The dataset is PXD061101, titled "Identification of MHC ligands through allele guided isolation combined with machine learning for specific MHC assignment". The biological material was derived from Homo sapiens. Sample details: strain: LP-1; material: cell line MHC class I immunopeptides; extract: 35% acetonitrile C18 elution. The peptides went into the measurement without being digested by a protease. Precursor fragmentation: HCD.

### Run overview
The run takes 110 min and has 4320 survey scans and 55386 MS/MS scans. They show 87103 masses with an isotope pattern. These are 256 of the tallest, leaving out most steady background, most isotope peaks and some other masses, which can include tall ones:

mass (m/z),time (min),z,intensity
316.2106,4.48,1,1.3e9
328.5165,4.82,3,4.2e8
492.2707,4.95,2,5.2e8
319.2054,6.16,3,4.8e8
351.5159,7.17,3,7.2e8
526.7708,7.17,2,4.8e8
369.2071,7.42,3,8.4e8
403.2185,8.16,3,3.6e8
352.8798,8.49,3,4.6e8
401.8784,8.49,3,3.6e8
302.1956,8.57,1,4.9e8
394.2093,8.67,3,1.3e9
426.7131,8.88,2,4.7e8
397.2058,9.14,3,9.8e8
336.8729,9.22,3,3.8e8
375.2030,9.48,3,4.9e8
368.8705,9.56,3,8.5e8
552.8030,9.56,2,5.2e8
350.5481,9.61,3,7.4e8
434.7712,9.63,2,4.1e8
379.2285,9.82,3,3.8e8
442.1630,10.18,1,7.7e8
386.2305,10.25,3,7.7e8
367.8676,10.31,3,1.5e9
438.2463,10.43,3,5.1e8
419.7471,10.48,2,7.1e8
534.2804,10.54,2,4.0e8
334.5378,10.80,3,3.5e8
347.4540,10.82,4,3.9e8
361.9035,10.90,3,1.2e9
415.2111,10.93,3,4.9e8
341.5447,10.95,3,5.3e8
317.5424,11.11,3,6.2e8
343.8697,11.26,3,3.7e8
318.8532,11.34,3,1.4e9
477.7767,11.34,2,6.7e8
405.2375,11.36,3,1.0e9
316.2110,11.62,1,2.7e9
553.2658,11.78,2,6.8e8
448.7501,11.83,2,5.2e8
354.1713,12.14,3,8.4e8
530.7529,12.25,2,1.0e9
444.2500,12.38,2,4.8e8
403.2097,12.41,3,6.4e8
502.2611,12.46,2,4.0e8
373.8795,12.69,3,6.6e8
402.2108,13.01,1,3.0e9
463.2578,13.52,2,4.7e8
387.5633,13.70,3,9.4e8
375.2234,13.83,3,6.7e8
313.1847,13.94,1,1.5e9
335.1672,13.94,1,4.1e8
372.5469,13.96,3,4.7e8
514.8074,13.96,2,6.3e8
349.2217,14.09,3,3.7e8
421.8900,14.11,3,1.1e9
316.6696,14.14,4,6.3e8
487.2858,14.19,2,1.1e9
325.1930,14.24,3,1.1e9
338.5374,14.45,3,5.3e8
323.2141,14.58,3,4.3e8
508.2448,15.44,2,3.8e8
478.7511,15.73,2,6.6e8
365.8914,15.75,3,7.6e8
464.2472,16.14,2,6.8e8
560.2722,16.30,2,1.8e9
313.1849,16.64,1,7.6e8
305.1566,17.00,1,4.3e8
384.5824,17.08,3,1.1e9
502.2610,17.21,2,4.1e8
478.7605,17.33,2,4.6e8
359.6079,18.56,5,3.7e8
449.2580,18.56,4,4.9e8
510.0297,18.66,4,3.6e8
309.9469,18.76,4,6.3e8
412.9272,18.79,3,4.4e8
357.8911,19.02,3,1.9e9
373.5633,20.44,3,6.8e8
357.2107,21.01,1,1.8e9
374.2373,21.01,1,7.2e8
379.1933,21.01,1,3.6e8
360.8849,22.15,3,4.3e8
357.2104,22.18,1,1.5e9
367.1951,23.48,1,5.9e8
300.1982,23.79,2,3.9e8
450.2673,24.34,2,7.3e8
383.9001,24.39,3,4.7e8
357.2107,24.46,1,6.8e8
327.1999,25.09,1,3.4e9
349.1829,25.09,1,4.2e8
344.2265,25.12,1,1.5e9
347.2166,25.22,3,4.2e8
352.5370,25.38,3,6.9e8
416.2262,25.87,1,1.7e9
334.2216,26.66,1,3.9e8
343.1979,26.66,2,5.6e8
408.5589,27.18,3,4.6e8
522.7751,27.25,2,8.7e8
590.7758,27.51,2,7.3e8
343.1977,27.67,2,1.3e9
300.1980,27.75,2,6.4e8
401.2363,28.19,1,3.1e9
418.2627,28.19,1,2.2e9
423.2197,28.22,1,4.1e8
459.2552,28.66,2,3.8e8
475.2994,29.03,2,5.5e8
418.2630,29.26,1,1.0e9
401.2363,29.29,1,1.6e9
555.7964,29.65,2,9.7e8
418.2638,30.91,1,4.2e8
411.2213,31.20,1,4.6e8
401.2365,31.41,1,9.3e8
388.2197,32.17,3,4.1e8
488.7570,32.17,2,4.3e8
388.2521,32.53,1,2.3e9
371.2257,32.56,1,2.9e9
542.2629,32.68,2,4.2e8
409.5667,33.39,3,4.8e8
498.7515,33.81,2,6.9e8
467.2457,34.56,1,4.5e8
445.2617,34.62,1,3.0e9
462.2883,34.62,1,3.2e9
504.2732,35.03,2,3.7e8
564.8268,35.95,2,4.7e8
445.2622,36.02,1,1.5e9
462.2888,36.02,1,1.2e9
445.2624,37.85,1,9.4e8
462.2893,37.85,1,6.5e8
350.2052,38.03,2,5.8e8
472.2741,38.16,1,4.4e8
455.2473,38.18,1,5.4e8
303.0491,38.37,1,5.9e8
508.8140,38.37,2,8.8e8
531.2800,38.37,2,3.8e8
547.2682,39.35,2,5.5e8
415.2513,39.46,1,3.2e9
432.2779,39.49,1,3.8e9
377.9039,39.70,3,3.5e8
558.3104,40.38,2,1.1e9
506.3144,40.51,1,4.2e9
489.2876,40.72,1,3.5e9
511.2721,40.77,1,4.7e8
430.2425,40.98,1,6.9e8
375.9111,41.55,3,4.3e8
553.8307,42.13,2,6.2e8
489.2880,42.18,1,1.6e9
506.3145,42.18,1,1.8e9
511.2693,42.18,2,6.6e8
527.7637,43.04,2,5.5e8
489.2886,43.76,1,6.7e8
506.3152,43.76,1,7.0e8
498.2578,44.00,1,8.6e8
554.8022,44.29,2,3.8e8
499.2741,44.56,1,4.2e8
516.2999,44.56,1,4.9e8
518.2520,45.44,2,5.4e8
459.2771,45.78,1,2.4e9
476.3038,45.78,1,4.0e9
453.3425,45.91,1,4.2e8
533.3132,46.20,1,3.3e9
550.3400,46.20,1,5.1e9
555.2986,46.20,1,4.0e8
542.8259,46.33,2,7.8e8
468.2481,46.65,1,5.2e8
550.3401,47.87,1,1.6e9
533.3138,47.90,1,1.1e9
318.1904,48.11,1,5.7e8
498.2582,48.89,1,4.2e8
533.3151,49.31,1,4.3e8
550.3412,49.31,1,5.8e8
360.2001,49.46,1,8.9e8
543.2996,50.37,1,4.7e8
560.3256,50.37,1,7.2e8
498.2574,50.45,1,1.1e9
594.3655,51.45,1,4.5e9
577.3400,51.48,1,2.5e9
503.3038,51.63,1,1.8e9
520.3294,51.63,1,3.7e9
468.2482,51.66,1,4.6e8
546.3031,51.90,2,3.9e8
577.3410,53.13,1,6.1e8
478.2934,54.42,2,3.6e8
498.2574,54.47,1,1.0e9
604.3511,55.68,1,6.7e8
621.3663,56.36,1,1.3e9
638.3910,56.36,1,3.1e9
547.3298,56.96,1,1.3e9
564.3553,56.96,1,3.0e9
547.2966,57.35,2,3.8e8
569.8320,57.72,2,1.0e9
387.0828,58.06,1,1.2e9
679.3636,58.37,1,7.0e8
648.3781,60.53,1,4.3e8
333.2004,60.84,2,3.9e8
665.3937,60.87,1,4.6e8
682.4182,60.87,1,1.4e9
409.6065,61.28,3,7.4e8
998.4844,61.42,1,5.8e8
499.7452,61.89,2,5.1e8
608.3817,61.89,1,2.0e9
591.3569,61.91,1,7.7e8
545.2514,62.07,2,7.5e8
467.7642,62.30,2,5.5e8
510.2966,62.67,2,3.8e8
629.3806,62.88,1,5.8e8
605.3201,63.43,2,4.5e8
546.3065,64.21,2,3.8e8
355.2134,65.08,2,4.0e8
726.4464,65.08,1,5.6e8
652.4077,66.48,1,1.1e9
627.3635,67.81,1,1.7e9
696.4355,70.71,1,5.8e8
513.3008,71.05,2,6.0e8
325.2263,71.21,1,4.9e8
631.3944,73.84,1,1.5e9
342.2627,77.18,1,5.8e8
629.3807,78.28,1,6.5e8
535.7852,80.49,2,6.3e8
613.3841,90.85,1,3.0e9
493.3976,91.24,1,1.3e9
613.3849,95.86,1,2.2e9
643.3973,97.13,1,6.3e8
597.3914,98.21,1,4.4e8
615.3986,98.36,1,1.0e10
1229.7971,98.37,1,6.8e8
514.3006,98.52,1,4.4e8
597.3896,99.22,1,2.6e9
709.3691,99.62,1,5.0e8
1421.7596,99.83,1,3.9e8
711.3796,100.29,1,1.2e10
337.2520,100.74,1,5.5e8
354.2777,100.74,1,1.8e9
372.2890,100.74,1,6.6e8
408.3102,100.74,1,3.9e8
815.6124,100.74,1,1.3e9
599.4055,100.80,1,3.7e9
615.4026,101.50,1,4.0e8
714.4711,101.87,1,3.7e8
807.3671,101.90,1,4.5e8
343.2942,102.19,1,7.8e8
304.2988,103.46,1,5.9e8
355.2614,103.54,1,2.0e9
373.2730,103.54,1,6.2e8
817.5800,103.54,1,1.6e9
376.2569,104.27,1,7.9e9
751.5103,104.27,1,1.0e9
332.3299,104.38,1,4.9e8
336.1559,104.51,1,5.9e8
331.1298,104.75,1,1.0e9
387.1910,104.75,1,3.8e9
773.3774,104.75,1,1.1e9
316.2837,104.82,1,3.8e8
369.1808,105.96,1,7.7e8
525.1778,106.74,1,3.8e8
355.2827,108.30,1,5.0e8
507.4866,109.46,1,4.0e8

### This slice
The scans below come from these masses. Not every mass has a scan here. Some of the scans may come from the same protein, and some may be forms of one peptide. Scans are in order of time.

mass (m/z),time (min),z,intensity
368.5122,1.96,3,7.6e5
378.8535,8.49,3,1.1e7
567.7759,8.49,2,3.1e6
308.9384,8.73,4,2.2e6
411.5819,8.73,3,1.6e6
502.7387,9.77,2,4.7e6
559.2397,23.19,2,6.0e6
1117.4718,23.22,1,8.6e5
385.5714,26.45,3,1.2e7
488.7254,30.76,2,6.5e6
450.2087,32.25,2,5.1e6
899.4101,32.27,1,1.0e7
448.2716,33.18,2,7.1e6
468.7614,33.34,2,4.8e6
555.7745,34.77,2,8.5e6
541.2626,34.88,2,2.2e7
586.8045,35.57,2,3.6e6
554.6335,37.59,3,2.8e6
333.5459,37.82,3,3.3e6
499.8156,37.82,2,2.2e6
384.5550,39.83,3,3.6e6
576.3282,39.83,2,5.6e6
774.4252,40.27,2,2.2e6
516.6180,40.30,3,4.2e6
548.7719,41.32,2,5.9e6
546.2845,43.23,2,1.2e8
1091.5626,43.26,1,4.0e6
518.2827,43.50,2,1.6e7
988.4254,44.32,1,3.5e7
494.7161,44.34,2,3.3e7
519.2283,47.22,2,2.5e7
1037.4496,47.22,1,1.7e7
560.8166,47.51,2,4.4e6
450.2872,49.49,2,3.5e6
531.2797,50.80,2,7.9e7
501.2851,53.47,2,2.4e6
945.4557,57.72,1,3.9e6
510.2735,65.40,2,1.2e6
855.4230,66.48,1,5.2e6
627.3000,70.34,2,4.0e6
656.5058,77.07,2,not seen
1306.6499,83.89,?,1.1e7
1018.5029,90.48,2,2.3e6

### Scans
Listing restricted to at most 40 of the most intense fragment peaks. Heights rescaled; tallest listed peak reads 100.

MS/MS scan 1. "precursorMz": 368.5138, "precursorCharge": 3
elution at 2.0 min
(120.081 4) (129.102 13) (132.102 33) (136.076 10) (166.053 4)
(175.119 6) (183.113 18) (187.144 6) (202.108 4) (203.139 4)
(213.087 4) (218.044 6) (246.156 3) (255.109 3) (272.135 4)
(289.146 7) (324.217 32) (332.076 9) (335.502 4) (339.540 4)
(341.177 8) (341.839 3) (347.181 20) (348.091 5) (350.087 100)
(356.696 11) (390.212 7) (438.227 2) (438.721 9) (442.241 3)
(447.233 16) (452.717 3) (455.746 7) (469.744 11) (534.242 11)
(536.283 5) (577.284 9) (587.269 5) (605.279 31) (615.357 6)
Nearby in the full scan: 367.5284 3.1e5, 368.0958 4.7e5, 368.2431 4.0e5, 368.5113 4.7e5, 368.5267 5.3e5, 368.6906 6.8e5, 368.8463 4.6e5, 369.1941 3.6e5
Top hit: DRLGNRPEM[Oxidation] (confidence 0.90)
Explained peaks: 347.181 -> precursor-64^3+ | 356.696 -> b6^2+ | 469.744 -> b8^2+ | 166.053 -> y1 | 272.135 -> b2 | 255.109 -> b2-17 | 442.241 -> b4

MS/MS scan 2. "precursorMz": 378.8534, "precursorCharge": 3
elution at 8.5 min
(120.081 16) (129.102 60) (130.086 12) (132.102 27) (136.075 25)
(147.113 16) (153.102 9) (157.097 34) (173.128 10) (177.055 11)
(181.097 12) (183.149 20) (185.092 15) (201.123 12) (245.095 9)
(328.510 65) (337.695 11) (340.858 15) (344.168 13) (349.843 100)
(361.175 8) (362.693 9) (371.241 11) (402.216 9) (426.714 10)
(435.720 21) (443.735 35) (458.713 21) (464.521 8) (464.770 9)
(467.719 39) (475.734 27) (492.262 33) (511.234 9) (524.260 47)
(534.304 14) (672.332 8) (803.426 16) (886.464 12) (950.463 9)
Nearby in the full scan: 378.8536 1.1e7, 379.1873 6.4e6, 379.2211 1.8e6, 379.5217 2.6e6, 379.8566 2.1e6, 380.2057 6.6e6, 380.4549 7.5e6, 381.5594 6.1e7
Top hit: SPM[Oxidation]EEREKL (confidence 0.99)
Explained peaks: 349.843 -> y8^3+ | 524.260 -> y8^2+ | 443.735 -> y7-64^2+ | 157.097 -> a2 | 492.262 -> y8-64^2+ | 475.734 -> y7^2+ | 132.102 -> y1 | 803.426 -> y6 | 185.092 -> b2 | 886.464 -> y7-64 | 337.695 -> y5^2+ | 402.216 -> y6^2+ | 950.463 -> y7

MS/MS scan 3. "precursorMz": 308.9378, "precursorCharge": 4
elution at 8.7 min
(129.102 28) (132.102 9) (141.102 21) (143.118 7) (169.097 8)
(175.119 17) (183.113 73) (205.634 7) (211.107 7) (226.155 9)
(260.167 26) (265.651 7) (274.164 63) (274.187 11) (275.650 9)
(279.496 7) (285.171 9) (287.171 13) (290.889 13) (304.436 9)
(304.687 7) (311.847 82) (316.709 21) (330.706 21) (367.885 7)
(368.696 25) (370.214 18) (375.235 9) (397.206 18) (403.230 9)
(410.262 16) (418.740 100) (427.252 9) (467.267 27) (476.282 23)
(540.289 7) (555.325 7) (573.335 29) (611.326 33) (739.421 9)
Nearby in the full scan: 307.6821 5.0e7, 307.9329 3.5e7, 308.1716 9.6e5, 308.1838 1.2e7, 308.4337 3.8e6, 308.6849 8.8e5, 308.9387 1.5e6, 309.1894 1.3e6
Top hit: RPRHLPTRSL (confidence 0.99)
Explained peaks: 183.113 -> b4^3+ | 274.164 -> b4^2+ | 573.335 -> y5 | 476.282 -> y4 | 330.706 -> b5^2+ | 410.262 -> b3 | 287.171 -> y5^2+ | 375.235 -> y3 | 304.436 -> precursor-18^4+ | 132.102 -> y1 | 265.651 -> b4-17^2+ | 304.687 -> precursor-18^4+ isotope | 205.634 -> b3^2+ | 367.885 -> b9^3+ | 555.325 -> y5-18
Probably co-isolated: EVAPPKAHEVR, charge 4, m/z 308.92; its peaks: 175.119 -> y1 | 274.187 -> y2 | 397.206 -> b4 | 403.230 -> y3 | 540.289 -> y4 | 611.326 -> y5 | 739.421 -> y6

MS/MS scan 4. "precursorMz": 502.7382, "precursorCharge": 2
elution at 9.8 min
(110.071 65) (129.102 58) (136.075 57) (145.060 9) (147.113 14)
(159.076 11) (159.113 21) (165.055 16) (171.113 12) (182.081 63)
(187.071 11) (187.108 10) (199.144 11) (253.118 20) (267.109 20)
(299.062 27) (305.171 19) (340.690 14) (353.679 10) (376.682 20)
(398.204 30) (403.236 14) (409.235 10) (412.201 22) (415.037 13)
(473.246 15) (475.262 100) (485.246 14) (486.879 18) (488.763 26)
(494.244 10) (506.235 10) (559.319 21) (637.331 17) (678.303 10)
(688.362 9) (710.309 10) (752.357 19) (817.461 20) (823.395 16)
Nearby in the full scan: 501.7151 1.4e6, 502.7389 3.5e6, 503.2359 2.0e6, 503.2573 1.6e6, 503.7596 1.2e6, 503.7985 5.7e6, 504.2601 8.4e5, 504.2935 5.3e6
Top hit: HEKEIDAY (confidence 0.99)
Explained peaks: 110.071 -> immonium H | 182.081 -> y1 | 136.075 -> immonium Y | 412.201 -> b7^2+ | 376.682 -> b6^2+ | 253.118 -> y2 | 267.109 -> b2 | 752.357 -> b6 | 637.331 -> b5 | 823.395 -> b7 | 506.235 -> b4-18

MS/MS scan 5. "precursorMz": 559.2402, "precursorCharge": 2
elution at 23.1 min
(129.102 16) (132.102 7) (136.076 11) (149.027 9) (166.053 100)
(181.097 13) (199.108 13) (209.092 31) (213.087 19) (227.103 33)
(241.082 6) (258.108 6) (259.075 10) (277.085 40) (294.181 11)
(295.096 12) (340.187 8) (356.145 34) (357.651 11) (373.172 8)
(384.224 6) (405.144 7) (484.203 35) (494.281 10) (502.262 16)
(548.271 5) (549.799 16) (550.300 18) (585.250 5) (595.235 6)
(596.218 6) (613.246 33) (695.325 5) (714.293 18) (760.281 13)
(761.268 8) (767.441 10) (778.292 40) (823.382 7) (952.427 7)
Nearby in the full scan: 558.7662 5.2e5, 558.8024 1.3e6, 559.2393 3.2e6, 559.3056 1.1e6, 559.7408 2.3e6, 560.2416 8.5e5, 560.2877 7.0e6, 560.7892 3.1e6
Top hit: EPIPEEQEM[Oxidation] (confidence 0.99)
Explained peaks: 166.053 -> y1 | 778.292 -> y6 | 277.085 -> y2-18 | 484.203 -> int(PEEQ) | 356.145 -> int(PEE) | 613.246 -> int(PEEQE) | 227.103 -> b2 | 209.092 -> b2-18 | 714.293 -> y6-64 | 199.108 -> a2 | 760.281 -> y6-18 | 295.096 -> y2 | 761.268 -> y6-17 | 340.187 -> b3 | 823.382 -> b7 | 952.427 -> b8 | 405.144 -> y3-18 | 258.108 -> int(EQ) | 695.325 -> b6 | 548.271 -> b5-18

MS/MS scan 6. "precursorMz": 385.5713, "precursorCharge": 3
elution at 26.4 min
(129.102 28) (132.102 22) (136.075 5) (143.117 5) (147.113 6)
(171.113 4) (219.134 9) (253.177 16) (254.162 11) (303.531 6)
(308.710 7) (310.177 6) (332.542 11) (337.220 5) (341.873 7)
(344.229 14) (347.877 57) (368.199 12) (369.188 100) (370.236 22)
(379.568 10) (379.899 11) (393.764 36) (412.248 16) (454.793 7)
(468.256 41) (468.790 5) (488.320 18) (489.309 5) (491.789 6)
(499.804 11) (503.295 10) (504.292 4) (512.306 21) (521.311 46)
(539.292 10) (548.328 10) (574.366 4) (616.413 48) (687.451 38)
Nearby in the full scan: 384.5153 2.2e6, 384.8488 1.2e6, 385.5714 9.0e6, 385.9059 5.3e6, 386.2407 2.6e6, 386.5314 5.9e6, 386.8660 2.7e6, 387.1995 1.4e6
Top hit: RPDVAKRLSL (confidence 0.99)
Explained peaks: 369.188 -> b3 | 616.413 -> y5 | 468.256 -> b4 | 687.451 -> y6 | 393.764 -> y7^2+ | 132.102 -> y1 | 512.306 -> b9^2+ | 488.320 -> y4 | 412.248 -> b7^2+ | 344.229 -> y6^2+ | 254.162 -> b2 | 499.804 -> y9^2+ | 379.899 -> precursor-17^3+ | 539.292 -> b5 | 379.568 -> precursor-18^3+ | 219.134 -> y2 | 308.710 -> y5^2+ | 468.790 -> b8^2+ | 143.117 -> int(VA-28) | 171.113 -> int(VA)

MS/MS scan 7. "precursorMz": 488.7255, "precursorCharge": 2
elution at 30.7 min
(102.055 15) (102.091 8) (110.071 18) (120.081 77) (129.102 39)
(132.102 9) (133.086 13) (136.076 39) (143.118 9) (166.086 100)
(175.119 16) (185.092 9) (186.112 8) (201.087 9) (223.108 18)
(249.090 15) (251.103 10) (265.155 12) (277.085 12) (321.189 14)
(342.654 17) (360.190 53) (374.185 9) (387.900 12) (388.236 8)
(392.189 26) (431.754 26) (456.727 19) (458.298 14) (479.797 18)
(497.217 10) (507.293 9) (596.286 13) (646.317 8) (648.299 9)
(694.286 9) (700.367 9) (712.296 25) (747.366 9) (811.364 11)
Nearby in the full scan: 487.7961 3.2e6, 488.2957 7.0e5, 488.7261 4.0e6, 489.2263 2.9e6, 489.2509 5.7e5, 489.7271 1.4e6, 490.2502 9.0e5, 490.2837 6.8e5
Top hit: M[Oxidation]EGKSYVF (confidence 0.90)
Explained peaks: 166.086 -> y1 | 120.081 -> immonium F | 136.076 -> immonium Y | 712.296 -> b6 | 456.727 -> precursor-64^2+ | 223.108 -> int(SY-28) | 102.055 -> immonium E | 249.090 -> a2 | 277.085 -> b2 | 265.155 -> y2 | 811.364 -> b7 | 251.103 -> int(SY) | 700.367 -> y6 | 747.366 -> b7-64 | 694.286 -> b6-18 | 648.299 -> b6-64

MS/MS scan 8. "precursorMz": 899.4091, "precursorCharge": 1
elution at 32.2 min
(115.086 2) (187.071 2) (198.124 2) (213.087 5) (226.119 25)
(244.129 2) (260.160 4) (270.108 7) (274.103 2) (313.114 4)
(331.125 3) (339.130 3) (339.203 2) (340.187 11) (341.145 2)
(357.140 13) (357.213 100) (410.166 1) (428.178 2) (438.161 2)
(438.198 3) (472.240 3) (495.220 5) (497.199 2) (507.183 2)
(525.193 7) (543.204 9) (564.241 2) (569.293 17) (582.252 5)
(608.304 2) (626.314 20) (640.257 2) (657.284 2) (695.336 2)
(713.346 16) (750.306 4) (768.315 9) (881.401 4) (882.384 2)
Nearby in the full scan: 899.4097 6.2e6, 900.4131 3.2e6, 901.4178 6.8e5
Top hit: DASGPDPQL (confidence 0.99)
Explained peaks: 357.213 -> y3 | 226.119 -> int(PQ) | 626.314 -> y6 | 569.293 -> y5 | 713.346 -> y7 | 357.140 -> int(SGPD) | 768.315 -> b8 | 543.204 -> b6 | 525.193 -> b6-18 | 270.108 -> int(GPD) | 213.087 -> int(PD) | 750.306 -> b8-18 | 313.114 -> b4-18 | 881.401 -> precursor-18 | 260.160 -> y2 | 438.198 -> int(PDPQ) | 331.125 -> b4 | 472.240 -> y4 | 695.336 -> y7-18 | 341.145 -> int(DPQ) | 198.124 -> int(PQ-28) | 274.103 -> b3 | 187.071 -> b2 | 339.203 -> y3-18 | 640.257 -> b7 | 428.178 -> b5 | 608.304 -> y6-18 | 882.384 -> precursor-17 | 410.166 -> b5-18

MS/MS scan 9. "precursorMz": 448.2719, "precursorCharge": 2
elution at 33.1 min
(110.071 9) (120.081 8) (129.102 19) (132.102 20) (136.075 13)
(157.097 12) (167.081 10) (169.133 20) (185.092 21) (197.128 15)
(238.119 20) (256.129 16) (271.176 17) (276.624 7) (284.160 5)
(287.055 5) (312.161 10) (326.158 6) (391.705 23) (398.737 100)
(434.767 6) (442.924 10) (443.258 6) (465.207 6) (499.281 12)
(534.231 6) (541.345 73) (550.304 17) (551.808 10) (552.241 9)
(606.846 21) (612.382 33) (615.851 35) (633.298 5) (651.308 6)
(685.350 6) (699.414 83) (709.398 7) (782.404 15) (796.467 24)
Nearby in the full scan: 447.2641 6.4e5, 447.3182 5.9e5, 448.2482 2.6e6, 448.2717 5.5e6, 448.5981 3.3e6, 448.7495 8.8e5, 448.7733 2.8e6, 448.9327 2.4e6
Top hit: VPSAPGRVL (confidence 0.99)
Explained peaks: 398.737 -> y8^2+ | 699.414 -> y7 | 541.345 -> y5 | 612.382 -> y6 | 796.467 -> y8 | 185.092 -> int(PS) | 132.102 -> y1 | 169.133 -> a2 | 238.119 -> int(PSA-18) | 271.176 -> y5^2+ | 256.129 -> int(PSA) | 197.128 -> b2 | 157.097 -> int(PS-28) | 167.081 -> int(PS-18) | 284.160 -> b3

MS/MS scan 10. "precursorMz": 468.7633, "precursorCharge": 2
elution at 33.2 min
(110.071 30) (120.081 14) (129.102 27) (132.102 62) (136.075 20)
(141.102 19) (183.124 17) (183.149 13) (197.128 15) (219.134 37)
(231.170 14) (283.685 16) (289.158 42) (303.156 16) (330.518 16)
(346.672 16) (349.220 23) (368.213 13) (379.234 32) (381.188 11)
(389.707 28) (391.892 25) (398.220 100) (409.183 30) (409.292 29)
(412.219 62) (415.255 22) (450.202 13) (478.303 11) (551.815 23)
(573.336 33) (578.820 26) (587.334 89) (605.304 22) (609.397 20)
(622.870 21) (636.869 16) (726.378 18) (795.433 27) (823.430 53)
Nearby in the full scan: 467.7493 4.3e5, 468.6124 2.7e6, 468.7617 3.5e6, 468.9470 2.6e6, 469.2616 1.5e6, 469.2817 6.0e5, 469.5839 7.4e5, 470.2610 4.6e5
Top hit: IPSSHPVSL (confidence 0.85); alternatively none of these (confidence 0.15)
Explained peaks: 132.102 -> y1 | 412.219 -> y8^2+ | 823.430 -> y8 | 219.134 -> y2 | 409.183 -> int(PSSH) | 110.071 -> immonium H | 415.255 -> y4 | 605.304 -> int(PSSHPV) | 726.378 -> y7 | 183.149 -> a2

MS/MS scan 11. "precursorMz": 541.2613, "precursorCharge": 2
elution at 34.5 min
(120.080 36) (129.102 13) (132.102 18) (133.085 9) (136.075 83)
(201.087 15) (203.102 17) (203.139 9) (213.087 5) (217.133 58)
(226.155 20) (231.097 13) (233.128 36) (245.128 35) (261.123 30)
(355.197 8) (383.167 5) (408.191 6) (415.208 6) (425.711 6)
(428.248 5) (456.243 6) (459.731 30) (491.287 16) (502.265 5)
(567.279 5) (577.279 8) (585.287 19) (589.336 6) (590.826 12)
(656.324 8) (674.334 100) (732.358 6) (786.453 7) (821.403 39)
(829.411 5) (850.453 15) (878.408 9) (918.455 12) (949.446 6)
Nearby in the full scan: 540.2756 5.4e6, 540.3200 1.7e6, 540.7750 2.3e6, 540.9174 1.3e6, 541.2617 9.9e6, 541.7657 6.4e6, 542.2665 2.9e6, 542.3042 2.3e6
Top hit: YPFPKETEA (confidence 0.99)
Explained peaks: 674.334 -> y6 | 136.075 -> immonium Y | 217.133 -> int(PF-28) | 821.403 -> y7 | 120.080 -> immonium F | 233.128 -> a2 | 245.128 -> int(PF) | 261.123 -> b2 | 459.731 -> y8^2+ | 226.155 -> int(PK) | 585.287 -> int(PKETE) | 203.102 -> int(ET-28) | 201.087 -> y2-18 | 231.097 -> int(ET) | 918.455 -> y8 | 656.324 -> y6-18 | 577.279 -> y5 | 355.197 -> int(PKE) | 456.243 -> int(PKET) | 408.191 -> b3 | 502.265 -> int(FPKE) | 213.087 -> int(ET-18)

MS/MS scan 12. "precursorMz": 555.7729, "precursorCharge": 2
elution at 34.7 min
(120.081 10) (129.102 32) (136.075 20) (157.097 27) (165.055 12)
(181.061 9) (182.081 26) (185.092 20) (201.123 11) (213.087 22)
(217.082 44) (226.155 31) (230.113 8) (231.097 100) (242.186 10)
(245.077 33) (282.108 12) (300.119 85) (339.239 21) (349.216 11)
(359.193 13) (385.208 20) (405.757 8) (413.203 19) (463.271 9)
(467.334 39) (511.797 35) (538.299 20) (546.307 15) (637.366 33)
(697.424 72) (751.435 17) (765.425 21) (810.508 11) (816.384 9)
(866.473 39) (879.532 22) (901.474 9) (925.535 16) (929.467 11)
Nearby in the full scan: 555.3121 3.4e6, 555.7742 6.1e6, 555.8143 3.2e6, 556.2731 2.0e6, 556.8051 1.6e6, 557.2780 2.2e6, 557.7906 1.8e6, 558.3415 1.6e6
Top hit: DETQVRSLY (confidence 0.99)
Explained peaks: 217.082 -> a2 | 866.473 -> y7 | 245.077 -> b2 | 637.366 -> y5 | 182.081 -> y1 | 765.425 -> y6 | 538.299 -> y4 | 136.075 -> immonium Y | 929.467 -> b8 | 901.474 -> a8 | 816.384 -> b7

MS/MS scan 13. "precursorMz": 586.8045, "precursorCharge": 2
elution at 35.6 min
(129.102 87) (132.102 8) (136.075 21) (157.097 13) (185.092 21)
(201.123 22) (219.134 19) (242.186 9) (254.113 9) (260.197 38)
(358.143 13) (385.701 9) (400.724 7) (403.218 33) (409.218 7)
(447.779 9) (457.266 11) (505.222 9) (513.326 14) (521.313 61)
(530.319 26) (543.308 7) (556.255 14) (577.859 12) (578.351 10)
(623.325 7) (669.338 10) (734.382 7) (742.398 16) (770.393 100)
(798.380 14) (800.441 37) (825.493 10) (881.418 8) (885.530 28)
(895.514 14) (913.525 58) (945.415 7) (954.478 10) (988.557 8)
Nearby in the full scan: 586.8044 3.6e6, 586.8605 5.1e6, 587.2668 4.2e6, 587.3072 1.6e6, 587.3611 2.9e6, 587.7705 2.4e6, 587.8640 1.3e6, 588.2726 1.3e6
Top hit: FPRSPGQPSSL (confidence 0.90)
Explained peaks: 770.393 -> b7 | 403.218 -> y4 | 201.123 -> y2-18 | 219.134 -> y2 | 742.398 -> a7 | 954.478 -> b9 | 385.701 -> b7^2+ | 132.102 -> y1 | 623.325 -> int(PRSPGQ)

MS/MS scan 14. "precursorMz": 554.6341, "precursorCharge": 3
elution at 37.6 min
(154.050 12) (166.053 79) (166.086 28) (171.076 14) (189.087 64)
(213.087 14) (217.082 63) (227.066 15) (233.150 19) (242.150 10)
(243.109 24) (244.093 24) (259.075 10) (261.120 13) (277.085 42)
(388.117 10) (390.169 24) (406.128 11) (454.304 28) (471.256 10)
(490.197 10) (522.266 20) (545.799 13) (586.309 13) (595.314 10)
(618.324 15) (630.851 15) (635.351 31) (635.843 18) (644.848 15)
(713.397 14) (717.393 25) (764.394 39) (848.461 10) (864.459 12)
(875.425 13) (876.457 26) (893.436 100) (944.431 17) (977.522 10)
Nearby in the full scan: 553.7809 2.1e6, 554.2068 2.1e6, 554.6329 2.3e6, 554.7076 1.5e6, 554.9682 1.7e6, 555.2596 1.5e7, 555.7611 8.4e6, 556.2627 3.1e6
Top hit: KGDVAFVKDQTVIQN (confidence 0.90)
Explained peaks: 717.393 -> b7 | 244.093 -> y2-17 | 243.109 -> y2-18 | 635.843 -> b12-18^2+ | 618.324 -> b6 | 644.848 -> b12^2+ | 261.120 -> y2 | 586.309 -> b11-18^2+ | 471.256 -> b5 | 595.314 -> b11^2+
Probably co-isolated: SEEEIREAF, charge 2, m/z 555.26; its peaks: 166.086 -> y1 | 217.082 -> b2 | 522.266 -> y4 | 635.351 -> y5 | 764.394 -> y6 | 893.436 -> y7 | 944.431 -> b8

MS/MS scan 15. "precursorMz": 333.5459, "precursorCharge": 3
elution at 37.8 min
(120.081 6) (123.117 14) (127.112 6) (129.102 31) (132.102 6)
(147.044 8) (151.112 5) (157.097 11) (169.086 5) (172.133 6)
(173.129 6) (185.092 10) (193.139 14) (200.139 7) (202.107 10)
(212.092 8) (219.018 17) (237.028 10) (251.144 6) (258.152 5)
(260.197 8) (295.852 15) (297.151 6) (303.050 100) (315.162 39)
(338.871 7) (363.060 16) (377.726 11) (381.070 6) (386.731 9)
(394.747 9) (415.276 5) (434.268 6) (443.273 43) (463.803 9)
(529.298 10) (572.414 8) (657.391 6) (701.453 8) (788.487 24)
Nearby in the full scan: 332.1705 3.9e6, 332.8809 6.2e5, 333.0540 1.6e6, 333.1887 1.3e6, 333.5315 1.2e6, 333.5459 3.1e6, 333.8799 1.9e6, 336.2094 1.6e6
Top hit: LPSEAKLKL (confidence 0.99)
Explained peaks: 443.273 -> y8^2+ | 788.487 -> y7 | 295.852 -> y8^3+ | 394.747 -> y7^2+ | 701.453 -> y6 | 572.414 -> y5 | 260.197 -> y2 | 132.102 -> y1 | 434.268 -> b8^2+

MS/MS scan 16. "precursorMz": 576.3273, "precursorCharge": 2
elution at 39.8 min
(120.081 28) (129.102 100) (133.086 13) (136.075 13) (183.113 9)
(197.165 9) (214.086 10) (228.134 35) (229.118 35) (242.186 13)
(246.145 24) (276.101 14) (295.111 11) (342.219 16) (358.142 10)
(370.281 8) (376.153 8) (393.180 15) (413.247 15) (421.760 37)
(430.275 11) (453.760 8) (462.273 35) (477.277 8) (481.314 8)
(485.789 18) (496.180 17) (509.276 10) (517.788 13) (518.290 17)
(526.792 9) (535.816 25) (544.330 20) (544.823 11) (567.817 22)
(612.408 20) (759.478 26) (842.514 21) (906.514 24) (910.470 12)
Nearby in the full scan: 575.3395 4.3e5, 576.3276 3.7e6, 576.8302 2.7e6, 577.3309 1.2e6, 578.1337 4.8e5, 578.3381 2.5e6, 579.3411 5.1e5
Top hit: KLKEIFM[Oxidation]QV (confidence 0.99)
Explained peaks: 228.134 -> y2-18 | 229.118 -> y2-17 | 120.081 -> immonium F | 759.478 -> b6 | 246.145 -> y2 | 906.514 -> b7 | 567.817 -> precursor-17^2+ | 842.514 -> b7-64 | 544.330 -> precursor-64^2+ | 612.408 -> b5 | 518.290 -> b8^2+ isotope | 393.180 -> y3 | 517.788 -> b8^2+ | 242.186 -> b2 | 910.470 -> y7 | 509.276 -> b8-17^2+ | 481.314 -> b4-18 | 370.281 -> b3 | 453.760 -> b7^2+ | 376.153 -> y3-17

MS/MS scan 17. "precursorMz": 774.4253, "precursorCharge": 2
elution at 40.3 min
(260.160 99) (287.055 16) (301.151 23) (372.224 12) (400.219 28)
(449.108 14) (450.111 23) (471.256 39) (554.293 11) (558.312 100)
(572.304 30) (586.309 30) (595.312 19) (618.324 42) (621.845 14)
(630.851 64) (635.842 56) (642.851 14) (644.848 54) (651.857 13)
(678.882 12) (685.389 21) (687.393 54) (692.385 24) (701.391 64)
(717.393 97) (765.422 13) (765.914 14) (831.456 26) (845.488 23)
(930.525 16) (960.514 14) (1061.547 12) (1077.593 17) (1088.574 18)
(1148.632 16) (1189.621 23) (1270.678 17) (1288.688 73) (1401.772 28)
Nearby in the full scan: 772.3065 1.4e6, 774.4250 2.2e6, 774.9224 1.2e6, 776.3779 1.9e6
Relative to scan 14, the neutral mass is about 114.04 Da lighter. Shared peaks include scan 14's b5, b6, b7, b11^2+ and b12^2+.
Top hit: KGDVAFVKDQTVIQ (confidence 0.99)
Explained peaks: 260.160 -> y2 | 717.393 -> b7 | 1288.688 -> b12 | 701.391 -> b13^2+ | 635.842 -> b12-18^2+ | 644.848 -> b12^2+ | 618.324 -> b6 | 471.256 -> b5 | 586.309 -> b11-18^2+ | 1401.772 -> b13 | 400.219 -> b4 | 831.456 -> y7 | 692.385 -> b13-18^2+ | 301.151 -> b3 | 845.488 -> b8 | 1189.621 -> b11 | 595.312 -> b11^2+ | 1088.574 -> b10 | 1270.678 -> b12-18 | 1077.593 -> y9 | 1148.632 -> y10 | 930.525 -> y8 | 960.514 -> b9 | 765.914 -> precursor-17^2+ | 765.422 -> precursor-18^2+ | 372.224 -> a4

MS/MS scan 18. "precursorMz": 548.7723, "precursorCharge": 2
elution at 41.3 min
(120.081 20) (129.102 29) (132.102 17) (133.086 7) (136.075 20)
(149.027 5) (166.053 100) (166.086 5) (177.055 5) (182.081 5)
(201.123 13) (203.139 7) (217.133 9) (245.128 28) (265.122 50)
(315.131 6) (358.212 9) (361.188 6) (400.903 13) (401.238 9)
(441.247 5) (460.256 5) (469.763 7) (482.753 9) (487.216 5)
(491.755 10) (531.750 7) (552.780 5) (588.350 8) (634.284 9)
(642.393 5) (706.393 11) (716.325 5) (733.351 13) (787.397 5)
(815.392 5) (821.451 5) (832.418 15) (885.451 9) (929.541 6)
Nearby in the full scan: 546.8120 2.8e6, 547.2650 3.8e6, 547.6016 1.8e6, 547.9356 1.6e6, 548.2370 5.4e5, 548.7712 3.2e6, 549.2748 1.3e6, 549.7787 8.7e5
Top hit: DEKNFVVVM[Oxidation] (confidence 0.99)
Explained peaks: 166.053 -> y1 | 265.122 -> y2 | 120.081 -> immonium F | 832.418 -> b7 | 201.123 -> y2-64 | 733.351 -> b6 | 634.284 -> b5 | 361.188 -> int(NFV) | 716.325 -> b6-17 | 487.216 -> b4 | 460.256 -> int(NFVV) | 815.392 -> b7-17

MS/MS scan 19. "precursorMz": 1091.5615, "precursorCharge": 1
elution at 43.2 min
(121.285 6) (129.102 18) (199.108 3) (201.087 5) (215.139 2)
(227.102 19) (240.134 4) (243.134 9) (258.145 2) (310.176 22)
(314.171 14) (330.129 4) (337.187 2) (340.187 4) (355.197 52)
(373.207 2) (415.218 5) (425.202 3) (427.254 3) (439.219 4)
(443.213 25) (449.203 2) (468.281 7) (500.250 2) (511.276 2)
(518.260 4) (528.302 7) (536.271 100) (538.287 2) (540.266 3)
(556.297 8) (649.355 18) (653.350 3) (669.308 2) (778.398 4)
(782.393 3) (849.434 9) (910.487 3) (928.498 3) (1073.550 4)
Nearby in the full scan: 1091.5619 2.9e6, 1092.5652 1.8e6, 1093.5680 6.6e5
Top hit: LEAELPEKY (confidence 0.99)
Explained peaks: 536.271 -> y4 | 355.197 -> int(PEK) | 443.213 -> b4 | 310.176 -> y2 | 227.102 -> int(PE) | 649.355 -> y5 | 314.171 -> b3 | 849.434 -> y7 | 243.134 -> b2 | 556.297 -> b5 | 528.302 -> a5 | 468.281 -> int(LPEK) | 415.218 -> a4 | 201.087 -> int(EA) | 330.129 -> int(EAE) | 518.260 -> y4-18 | 1073.550 -> precursor-18 | 439.219 -> y3 | 340.187 -> int(ELP) | 240.134 -> int(EK-18) | 778.398 -> y6 | 425.202 -> b4-18 | 910.487 -> b8 | 199.108 -> int(PE-28) | 782.393 -> b7 | 653.350 -> b6 | 337.187 -> int(PEK-18) | 258.145 -> int(EK) | 215.139 -> a2 | 538.287 -> b5-18

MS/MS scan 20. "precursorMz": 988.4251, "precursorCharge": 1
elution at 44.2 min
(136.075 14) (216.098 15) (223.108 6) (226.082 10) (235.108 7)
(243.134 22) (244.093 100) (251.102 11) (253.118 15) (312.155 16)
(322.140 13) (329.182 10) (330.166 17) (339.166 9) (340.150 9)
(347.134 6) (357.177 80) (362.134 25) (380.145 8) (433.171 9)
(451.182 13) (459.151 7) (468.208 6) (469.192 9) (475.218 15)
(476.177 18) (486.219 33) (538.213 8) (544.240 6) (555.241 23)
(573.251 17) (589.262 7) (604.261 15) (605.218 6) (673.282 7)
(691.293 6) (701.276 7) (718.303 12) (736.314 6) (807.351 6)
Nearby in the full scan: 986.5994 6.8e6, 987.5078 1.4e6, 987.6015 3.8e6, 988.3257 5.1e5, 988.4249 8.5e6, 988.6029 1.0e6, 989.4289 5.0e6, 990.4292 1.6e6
Top hit: NELESYAY (confidence 0.99)
Explained peaks: 244.093 -> b2 | 357.177 -> b3 | 486.219 -> b4 | 362.134 -> int(ESY-18) | 555.241 -> b5-18 | 243.134 -> int(EL) | 330.166 -> int(LES) | 573.251 -> b5 | 312.155 -> int(LES-18) | 216.098 -> a2 | 253.118 -> y2 | 136.075 -> immonium Y | 322.140 -> int(SYA) | 451.182 -> int(ESYA) | 718.303 -> b6-18 | 251.102 -> int(SY) | 329.182 -> a3 | 469.192 -> b4-17 | 380.145 -> int(ESY) | 235.108 -> y2-18 | 736.314 -> b6 | 807.351 -> b7 | 468.208 -> b4-18 | 223.108 -> int(SY-28)

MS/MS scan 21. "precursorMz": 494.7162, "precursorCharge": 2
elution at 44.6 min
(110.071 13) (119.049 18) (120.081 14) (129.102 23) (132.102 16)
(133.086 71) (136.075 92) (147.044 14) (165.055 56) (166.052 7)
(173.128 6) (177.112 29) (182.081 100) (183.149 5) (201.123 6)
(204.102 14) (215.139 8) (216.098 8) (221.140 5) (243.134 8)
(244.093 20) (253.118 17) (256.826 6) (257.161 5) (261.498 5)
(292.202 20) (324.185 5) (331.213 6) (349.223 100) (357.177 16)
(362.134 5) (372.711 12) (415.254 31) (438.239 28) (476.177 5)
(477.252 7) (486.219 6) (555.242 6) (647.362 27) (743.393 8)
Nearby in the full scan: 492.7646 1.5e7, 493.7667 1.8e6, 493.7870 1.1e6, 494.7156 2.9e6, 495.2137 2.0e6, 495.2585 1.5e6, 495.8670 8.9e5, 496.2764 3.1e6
Same neutral mass as scan 20, at another charge and at about the same time. Recurring here: scan 20's b2, b3, b4 and y2.
Top hit: NELESYAY (confidence 0.98)
Explained peaks: 182.081 -> y1 | 136.075 -> immonium Y | 244.093 -> b2 | 253.118 -> y2 | 357.177 -> b3 | 216.098 -> a2 | 555.242 -> b5-18 | 486.219 -> b4

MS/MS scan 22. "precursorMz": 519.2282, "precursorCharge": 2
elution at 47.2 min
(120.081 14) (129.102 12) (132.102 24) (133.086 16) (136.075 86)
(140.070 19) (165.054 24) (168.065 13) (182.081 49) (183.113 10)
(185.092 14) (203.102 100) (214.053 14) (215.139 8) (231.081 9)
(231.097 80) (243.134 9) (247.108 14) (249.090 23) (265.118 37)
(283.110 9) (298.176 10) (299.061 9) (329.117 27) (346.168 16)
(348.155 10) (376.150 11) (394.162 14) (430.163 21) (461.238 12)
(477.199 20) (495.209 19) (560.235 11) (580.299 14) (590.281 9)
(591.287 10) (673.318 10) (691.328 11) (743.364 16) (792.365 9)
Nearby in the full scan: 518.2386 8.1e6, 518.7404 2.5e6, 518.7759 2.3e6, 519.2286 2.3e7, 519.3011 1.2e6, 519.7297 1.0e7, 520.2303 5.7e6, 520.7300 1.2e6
Top hit: TEYTITM[Oxidation]Y (confidence 0.99)
Explained peaks: 203.102 -> a2 | 136.075 -> immonium Y | 231.097 -> b2 | 182.081 -> y1 | 265.118 -> y2-64 | 329.117 -> y2 | 249.090 -> int(TM[Oxidation]) | 430.163 -> y3 | 477.199 -> b4-18 | 495.209 -> b4 | 743.364 -> y6-64 | 394.162 -> b3 | 580.299 -> y5-64 | 691.328 -> b6-18 | 376.150 -> b3-18 | 231.081 -> int(TM[Oxidation]-18) | 590.281 -> b5-18 | 215.139 -> int(TI)

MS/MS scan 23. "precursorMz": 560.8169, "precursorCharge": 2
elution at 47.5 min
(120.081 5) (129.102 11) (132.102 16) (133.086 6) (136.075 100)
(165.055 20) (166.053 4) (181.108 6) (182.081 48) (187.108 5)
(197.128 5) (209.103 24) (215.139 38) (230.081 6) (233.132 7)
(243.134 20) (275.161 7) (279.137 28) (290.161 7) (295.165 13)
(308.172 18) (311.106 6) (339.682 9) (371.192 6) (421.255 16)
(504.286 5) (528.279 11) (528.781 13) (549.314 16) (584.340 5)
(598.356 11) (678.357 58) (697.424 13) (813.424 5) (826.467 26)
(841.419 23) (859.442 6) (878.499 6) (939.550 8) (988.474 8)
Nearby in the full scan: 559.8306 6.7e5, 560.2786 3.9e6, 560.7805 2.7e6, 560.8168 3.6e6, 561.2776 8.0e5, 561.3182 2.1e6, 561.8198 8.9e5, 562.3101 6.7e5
Top hit: LEQKVVELY (confidence 0.95)
Explained peaks: 136.075 -> immonium Y | 182.081 -> y1 | 215.139 -> a2 | 826.467 -> b7 | 243.134 -> b2 | 295.165 -> y2 | 697.424 -> b6 | 598.356 -> b5 | 939.550 -> b8 | 371.192 -> b3 | 878.499 -> y7
Probably co-isolated: HAVIQEYM[Oxidation]L, charge 2, m/z 560.28; its peaks: 132.102 -> y1 | 209.103 -> b2 | 279.137 -> y2 | 308.172 -> b3 | 421.255 -> b4 | 549.314 -> b5 | 678.357 -> b6 | 841.419 -> b7

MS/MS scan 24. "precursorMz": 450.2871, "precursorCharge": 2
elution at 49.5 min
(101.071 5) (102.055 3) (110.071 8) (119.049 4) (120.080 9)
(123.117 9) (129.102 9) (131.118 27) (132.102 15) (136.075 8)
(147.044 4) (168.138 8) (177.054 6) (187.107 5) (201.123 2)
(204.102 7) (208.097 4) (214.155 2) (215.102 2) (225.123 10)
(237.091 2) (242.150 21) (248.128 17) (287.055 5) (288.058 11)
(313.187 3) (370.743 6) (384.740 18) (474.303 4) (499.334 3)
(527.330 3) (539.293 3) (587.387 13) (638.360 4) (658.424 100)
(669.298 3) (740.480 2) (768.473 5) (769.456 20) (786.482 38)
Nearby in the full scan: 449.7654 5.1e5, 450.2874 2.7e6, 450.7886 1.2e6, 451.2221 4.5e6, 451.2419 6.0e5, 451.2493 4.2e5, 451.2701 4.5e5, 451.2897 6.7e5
Top hit: IQALRSVL (confidence 0.90)
Explained peaks: 658.424 -> y6 | 786.482 -> y7 | 242.150 -> b2 | 769.456 -> y7-17 | 384.740 -> b7^2+ | 132.102 -> y1 | 587.387 -> y5 | 225.123 -> b2-17 | 187.107 -> int(SV) | 101.071 -> immonium Q | 768.473 -> b7 | 474.303 -> y4 | 313.187 -> b3 | 740.480 -> a7 | 214.155 -> a2

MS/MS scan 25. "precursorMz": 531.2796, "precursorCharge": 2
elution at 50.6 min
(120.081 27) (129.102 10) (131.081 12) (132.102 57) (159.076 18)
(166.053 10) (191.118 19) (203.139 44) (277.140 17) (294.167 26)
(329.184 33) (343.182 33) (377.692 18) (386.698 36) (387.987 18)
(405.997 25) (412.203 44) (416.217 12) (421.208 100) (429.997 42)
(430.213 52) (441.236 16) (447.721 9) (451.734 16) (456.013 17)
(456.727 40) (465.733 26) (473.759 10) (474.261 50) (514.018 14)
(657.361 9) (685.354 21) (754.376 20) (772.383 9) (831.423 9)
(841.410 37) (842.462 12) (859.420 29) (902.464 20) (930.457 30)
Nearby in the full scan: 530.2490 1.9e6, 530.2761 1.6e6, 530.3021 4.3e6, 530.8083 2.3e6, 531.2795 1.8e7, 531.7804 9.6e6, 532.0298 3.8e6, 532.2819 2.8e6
Top hit: HRFPFSSAL (confidence 0.99)
Explained peaks: 421.208 -> b7-18^2+ | 132.102 -> y1 | 430.213 -> b7^2+ | 203.139 -> y2 | 456.727 -> b8-18^2+ | 841.410 -> b7-18 | 386.698 -> b6^2+ | 343.182 -> b5^2+ | 930.457 -> b8 | 859.420 -> b7 | 120.081 -> immonium F | 465.733 -> b8^2+ | 294.167 -> b2 | 685.354 -> b5 | 902.464 -> a8 | 754.376 -> b6-18 | 159.076 -> int(SA) | 377.692 -> b6-18^2+ | 277.140 -> b2-17 | 441.236 -> b3 | 131.081 -> int(SA-28) | 831.423 -> a7 | 772.383 -> b6 | 657.361 -> a5

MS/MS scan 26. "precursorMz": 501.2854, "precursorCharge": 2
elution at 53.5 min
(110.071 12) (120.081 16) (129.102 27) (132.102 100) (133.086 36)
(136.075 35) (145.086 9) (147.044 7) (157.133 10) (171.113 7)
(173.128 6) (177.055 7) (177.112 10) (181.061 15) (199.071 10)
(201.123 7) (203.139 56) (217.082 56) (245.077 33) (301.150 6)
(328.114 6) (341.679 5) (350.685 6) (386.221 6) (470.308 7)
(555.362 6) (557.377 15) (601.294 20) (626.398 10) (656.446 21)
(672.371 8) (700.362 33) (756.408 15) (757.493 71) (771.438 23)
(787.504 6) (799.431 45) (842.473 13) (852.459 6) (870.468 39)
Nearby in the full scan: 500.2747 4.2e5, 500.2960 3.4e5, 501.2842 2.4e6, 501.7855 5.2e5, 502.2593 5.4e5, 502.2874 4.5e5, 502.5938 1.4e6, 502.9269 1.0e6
Top hit: DETVRVVAL (confidence 0.99)
Explained peaks: 132.102 -> y1 | 757.493 -> y7 | 203.139 -> y2 | 217.082 -> a2 | 799.431 -> b7 | 870.468 -> b8 | 245.077 -> b2 | 700.362 -> b6 | 771.438 -> a7 | 656.446 -> y6 | 601.294 -> b5 | 557.377 -> y5 | 842.473 -> a8 | 672.371 -> a6 | 171.113 -> int(VA) | 201.123 -> int(TV) | 350.685 -> b6^2+ | 173.128 -> int(TV-28) | 852.459 -> b8-18 | 301.150 -> b5^2+ | 328.114 -> b3-18 | 341.679 -> b6-18^2+

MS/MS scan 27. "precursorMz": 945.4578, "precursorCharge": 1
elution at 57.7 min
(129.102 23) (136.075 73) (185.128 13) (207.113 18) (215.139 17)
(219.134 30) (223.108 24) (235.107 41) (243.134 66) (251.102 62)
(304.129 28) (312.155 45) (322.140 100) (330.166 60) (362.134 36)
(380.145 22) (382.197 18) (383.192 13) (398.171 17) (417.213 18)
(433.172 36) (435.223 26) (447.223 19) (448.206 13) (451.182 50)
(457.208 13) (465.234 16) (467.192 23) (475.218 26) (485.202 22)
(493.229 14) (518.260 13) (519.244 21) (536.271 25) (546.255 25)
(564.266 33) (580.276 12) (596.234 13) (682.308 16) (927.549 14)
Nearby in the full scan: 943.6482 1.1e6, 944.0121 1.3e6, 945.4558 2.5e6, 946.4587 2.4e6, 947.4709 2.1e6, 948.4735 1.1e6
Top hit: LESYAYSL (confidence 0.99)
Explained peaks: 322.140 -> int(SYA) | 136.075 -> immonium Y | 243.134 -> b2 | 330.166 -> b3 | 451.182 -> int(ESYA) | 362.134 -> int(ESY-18) | 564.266 -> b5 | 219.134 -> y2 | 304.129 -> int(SYA-18) | 475.218 -> b4-18 | 435.223 -> y4-18 | 536.271 -> a5 | 546.255 -> b5-18 | 380.145 -> int(ESY) | 485.202 -> int(SYAY) | 382.197 -> y3 | 398.171 -> int(YAY) | 215.139 -> a2 | 465.234 -> a4 | 493.229 -> b4

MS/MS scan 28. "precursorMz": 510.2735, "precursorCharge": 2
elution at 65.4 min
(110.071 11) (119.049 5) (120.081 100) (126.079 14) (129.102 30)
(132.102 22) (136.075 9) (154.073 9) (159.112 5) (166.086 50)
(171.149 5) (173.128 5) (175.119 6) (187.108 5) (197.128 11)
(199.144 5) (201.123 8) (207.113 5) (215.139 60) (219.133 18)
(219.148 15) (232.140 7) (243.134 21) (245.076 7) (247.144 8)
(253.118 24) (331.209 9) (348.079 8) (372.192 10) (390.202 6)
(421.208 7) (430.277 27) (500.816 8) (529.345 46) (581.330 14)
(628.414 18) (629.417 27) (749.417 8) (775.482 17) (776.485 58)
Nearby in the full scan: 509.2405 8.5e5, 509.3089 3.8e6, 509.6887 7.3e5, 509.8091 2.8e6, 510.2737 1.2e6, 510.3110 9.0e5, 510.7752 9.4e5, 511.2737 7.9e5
Top hit: EDLKLPASF (confidence 0.90)
Explained peaks: 120.081 -> immonium F | 166.086 -> y1 | 253.118 -> y2 | 581.330 -> b5-18 | 749.417 -> b7-18 | 245.076 -> b2 | 421.208 -> y4
Probably co-isolated: EIFVVVVGR, charge 2, m/z 509.31; its peaks: 175.119 -> y1 | 232.140 -> y2 | 243.134 -> b2 | 331.209 -> y3 | 390.202 -> b3 | 430.277 -> y4 | 529.345 -> y5 | 628.414 -> y6 | 775.482 -> y7

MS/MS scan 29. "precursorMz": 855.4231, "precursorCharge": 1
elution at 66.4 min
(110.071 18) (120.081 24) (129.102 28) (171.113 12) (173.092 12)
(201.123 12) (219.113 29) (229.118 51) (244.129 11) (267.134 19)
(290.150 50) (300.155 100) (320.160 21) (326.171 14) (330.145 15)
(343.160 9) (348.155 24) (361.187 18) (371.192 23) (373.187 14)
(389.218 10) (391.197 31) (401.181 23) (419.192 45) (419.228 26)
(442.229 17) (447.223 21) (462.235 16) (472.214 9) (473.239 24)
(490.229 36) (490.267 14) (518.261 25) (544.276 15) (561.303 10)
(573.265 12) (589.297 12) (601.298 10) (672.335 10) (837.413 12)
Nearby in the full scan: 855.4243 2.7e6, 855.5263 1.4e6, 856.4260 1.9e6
Top hit: VEAFAATF (confidence 0.99)
Explained peaks: 300.155 -> b3 | 229.118 -> b2 | 290.150 -> int(AFA) | 419.192 -> int(EAFA) | 391.197 -> y4-18 | 419.228 -> a4 | 518.261 -> b5 | 348.155 -> int(EAF) | 120.081 -> immonium F | 447.223 -> b4 | 320.160 -> y3-18 | 267.134 -> y2 | 361.187 -> int(AFAA) | 330.145 -> int(EAF-18) | 490.267 -> a5 | 201.123 -> a2 | 589.297 -> b6 | 837.413 -> precursor-18 | 244.129 -> int(AAT) | 672.335 -> b7-18 | 561.303 -> a6

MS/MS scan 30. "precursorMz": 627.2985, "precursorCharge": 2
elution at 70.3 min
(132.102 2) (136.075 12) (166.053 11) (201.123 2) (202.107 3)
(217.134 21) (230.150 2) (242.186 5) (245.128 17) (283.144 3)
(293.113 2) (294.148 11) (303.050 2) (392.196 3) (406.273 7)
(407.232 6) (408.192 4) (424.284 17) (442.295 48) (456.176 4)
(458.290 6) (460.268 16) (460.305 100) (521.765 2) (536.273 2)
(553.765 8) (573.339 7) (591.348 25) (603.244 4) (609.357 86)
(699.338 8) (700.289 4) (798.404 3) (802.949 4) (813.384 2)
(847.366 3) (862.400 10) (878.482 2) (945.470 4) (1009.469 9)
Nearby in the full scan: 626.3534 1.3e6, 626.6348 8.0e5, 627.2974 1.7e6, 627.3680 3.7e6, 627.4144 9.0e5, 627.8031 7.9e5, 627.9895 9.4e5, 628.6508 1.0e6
Top hit: FPFYYEIKM[Oxidation] (confidence 0.99)
Explained peaks: 217.134 -> a2 | 245.128 -> b2 | 136.075 -> immonium Y | 294.148 -> y2 | 166.053 -> y1 | 862.400 -> y6 | 1009.469 -> y7 | 553.765 -> y8^2+ | 699.338 -> y5 | 407.232 -> y3 | 408.192 -> int(PFY) | 456.176 -> int(YYE) | 945.470 -> y7-64 | 603.244 -> int(FYYE) | 392.196 -> b3 | 798.404 -> y6-64 | 847.366 -> b6 | 536.273 -> y4 | 521.765 -> y8-64^2+ | 813.384 -> int(PFYYEI) | 230.150 -> y2-64

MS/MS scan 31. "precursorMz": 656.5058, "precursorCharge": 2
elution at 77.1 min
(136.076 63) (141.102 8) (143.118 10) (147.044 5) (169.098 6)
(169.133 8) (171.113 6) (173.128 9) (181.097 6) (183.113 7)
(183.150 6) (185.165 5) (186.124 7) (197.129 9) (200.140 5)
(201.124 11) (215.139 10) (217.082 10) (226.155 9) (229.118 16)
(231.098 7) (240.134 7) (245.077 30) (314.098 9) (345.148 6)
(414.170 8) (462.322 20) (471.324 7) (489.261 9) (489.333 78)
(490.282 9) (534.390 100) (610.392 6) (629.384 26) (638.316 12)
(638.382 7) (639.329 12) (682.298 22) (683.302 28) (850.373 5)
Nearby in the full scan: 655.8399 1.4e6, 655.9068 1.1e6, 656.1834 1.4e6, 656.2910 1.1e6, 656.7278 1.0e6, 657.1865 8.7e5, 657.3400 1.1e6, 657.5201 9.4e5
Top hit: unidentified

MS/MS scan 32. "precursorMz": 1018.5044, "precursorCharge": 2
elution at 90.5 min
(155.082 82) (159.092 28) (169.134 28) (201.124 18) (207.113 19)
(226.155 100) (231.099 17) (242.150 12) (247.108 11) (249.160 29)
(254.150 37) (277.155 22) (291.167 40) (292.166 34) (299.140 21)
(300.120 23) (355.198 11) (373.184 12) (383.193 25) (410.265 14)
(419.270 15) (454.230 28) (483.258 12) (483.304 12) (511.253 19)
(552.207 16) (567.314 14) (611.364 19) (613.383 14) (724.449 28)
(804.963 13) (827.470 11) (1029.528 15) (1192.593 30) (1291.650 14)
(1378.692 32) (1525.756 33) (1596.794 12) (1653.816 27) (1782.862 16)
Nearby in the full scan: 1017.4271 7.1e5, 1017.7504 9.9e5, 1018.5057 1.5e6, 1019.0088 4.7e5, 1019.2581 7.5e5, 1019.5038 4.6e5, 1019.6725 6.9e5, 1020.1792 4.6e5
Top hit: GPVEGAFSVYSDFLLYKSG (confidence 0.99)
Explained peaks: 226.155 -> a3 | 155.082 -> b2 | 291.167 -> y3 | 254.150 -> b3 | 292.166 -> int(YK) | 1525.756 -> y13 | 1378.692 -> y12 | 1192.593 -> y10 | 249.160 -> int(LY-28) | 454.230 -> y4 | 1653.816 -> y15 | 383.193 -> b4 | 277.155 -> int(LY) | 511.253 -> b6 | 1782.862 -> y16 | 1029.528 -> y9 | 567.314 -> y5 | 1291.650 -> y11 | 1596.794 -> y14 | 483.258 -> a6 | 827.470 -> y7 | 355.198 -> a4

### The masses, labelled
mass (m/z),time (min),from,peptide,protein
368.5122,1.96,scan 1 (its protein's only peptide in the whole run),DRLGNRPEM[Oxidation],PHAX (rests on one peptide)
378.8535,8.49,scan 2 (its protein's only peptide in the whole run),SPM[Oxidation]EEREKL,IFT74 (rests on one peptide)
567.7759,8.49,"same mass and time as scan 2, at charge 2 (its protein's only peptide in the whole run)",SPM[Oxidation]EEREKL,IFT74 (rests on one peptide)
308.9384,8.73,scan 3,RPRHLPTRSL,TSR3
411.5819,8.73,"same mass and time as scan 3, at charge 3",RPRHLPTRSL,TSR3
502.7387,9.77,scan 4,HEKEIDAY,REEP4
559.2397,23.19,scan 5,EPIPEEQEM[Oxidation],GIGYF2
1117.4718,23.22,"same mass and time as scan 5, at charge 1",EPIPEEQEM[Oxidation],GIGYF2
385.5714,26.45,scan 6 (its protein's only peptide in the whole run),RPDVAKRLSL,BCAR3 (rests on one peptide)
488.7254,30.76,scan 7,M[Oxidation]EGKSYVF,MYOM2
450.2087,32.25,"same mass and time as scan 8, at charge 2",DASGPDPQL,WDR70
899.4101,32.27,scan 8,DASGPDPQL,WDR70
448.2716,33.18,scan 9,VPSAPGRVL,MYOM2
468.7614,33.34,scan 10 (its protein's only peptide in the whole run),IPSSHPVSL,CBLB (rests on one peptide)
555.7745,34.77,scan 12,DETQVRSLY,TASL
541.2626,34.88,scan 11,YPFPKETEA,ERN1
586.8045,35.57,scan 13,FPRSPGQPSSL,SZT2
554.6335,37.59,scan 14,KGDVAFVKDQTVIQN,"TF of Bos taurus, a contaminant"
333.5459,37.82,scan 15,LPSEAKLKL,PKP2
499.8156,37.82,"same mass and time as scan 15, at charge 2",LPSEAKLKL,PKP2
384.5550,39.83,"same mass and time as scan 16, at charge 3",KLKEIFM[Oxidation]QV,MYH10
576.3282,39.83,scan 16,KLKEIFM[Oxidation]QV,MYH10
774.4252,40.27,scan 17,KGDVAFVKDQTVIQ,"TF of Bos taurus, a contaminant"
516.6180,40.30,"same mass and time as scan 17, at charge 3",KGDVAFVKDQTVIQ,"TF of Bos taurus, a contaminant"
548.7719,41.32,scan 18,DEKNFVVVM[Oxidation],RAD23A (or a close relative)
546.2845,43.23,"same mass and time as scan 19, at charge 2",LEAELPEKY,PKP2
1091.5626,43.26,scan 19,LEAELPEKY,PKP2
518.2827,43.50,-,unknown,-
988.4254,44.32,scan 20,NELESYAY,HSPA5
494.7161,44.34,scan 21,NELESYAY,HSPA5
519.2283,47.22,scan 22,TEYTITM[Oxidation]Y,ERN1
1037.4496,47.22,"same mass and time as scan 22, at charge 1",TEYTITM[Oxidation]Y,ERN1
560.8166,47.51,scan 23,LEQKVVELY,TASL
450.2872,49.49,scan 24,IQALRSVL,SZT2
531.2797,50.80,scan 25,HRFPFSSAL,ATP13A2
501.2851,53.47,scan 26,DETVRVVAL,ZYX
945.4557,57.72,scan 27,LESYAYSL,HSPA5
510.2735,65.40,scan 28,EDLKLPASF,CTSB
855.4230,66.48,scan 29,VEAFAATF,TSR3
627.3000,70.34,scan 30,FPFYYEIKM[Oxidation],REEP4
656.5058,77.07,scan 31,unknown,-
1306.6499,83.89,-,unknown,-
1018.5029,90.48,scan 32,GPVEGAFSVYSDFLLYKSG,CTSB

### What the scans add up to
- Scans 3 and 29: 2 peptides of 18S rRNA aminocarboxypropyltransferase (TSR3, Q9UJK0). These scans cover residues 16-25 and 165-172 of its 312 residues.
- Scans 4 and 30: 2 peptides of Receptor expression-enhancing protein 4 (REEP4, Q9H6H4). These scans cover residues 62-70 and 99-106 of its 257 residues.
- Scans 7 and 9: 2 peptides of Myomesin-2 (MYOM2, P54296). These scans cover residues 576-583 and 611-619 of its 1465 residues.
- Scans 11 and 22: 2 peptides of Serine/threonine-protein kinase/endoribonuclease IRE1 (ERN1, O75460). These scans cover residues 159-166 and 268-276 of its 977 residues.
- Scans 12 and 23: 2 peptides of TLR adapter interacting with SLC15A4 on the lysosome (TASL, Q9HAI6). These scans cover residues 47-55 and 214-222 of its 301 residues.
- Scans 13 and 24: 2 peptides of KICSTOR complex protein SZT2 (SZT2, Q5T011). These scans cover residues 1648-1658 and 2064-2071 of its 3432 residues.
- Scans 14 and 17: 2 peptides of Serotransferrin (TF, Q29443, Bos taurus), a common contaminant. These scans cover residues 553-567 of its 704 residues.
- Scans 15 and 19: 2 peptides of Plakophilin-2 (PKP2, Q99959). These scans cover residues 32-40 and 618-626 of its 881 residues.
- Scans 20, 21 and 27: 2 peptides of Endoplasmic reticulum chaperone BiP (HSPA5, P11021). These scans cover residues 563-572 of its 654 residues.
- Scans 28 and 32: 2 peptides of Cathepsin B (CTSB, P07858). These scans cover residues 76-84 and 247-265 of its 339 residues.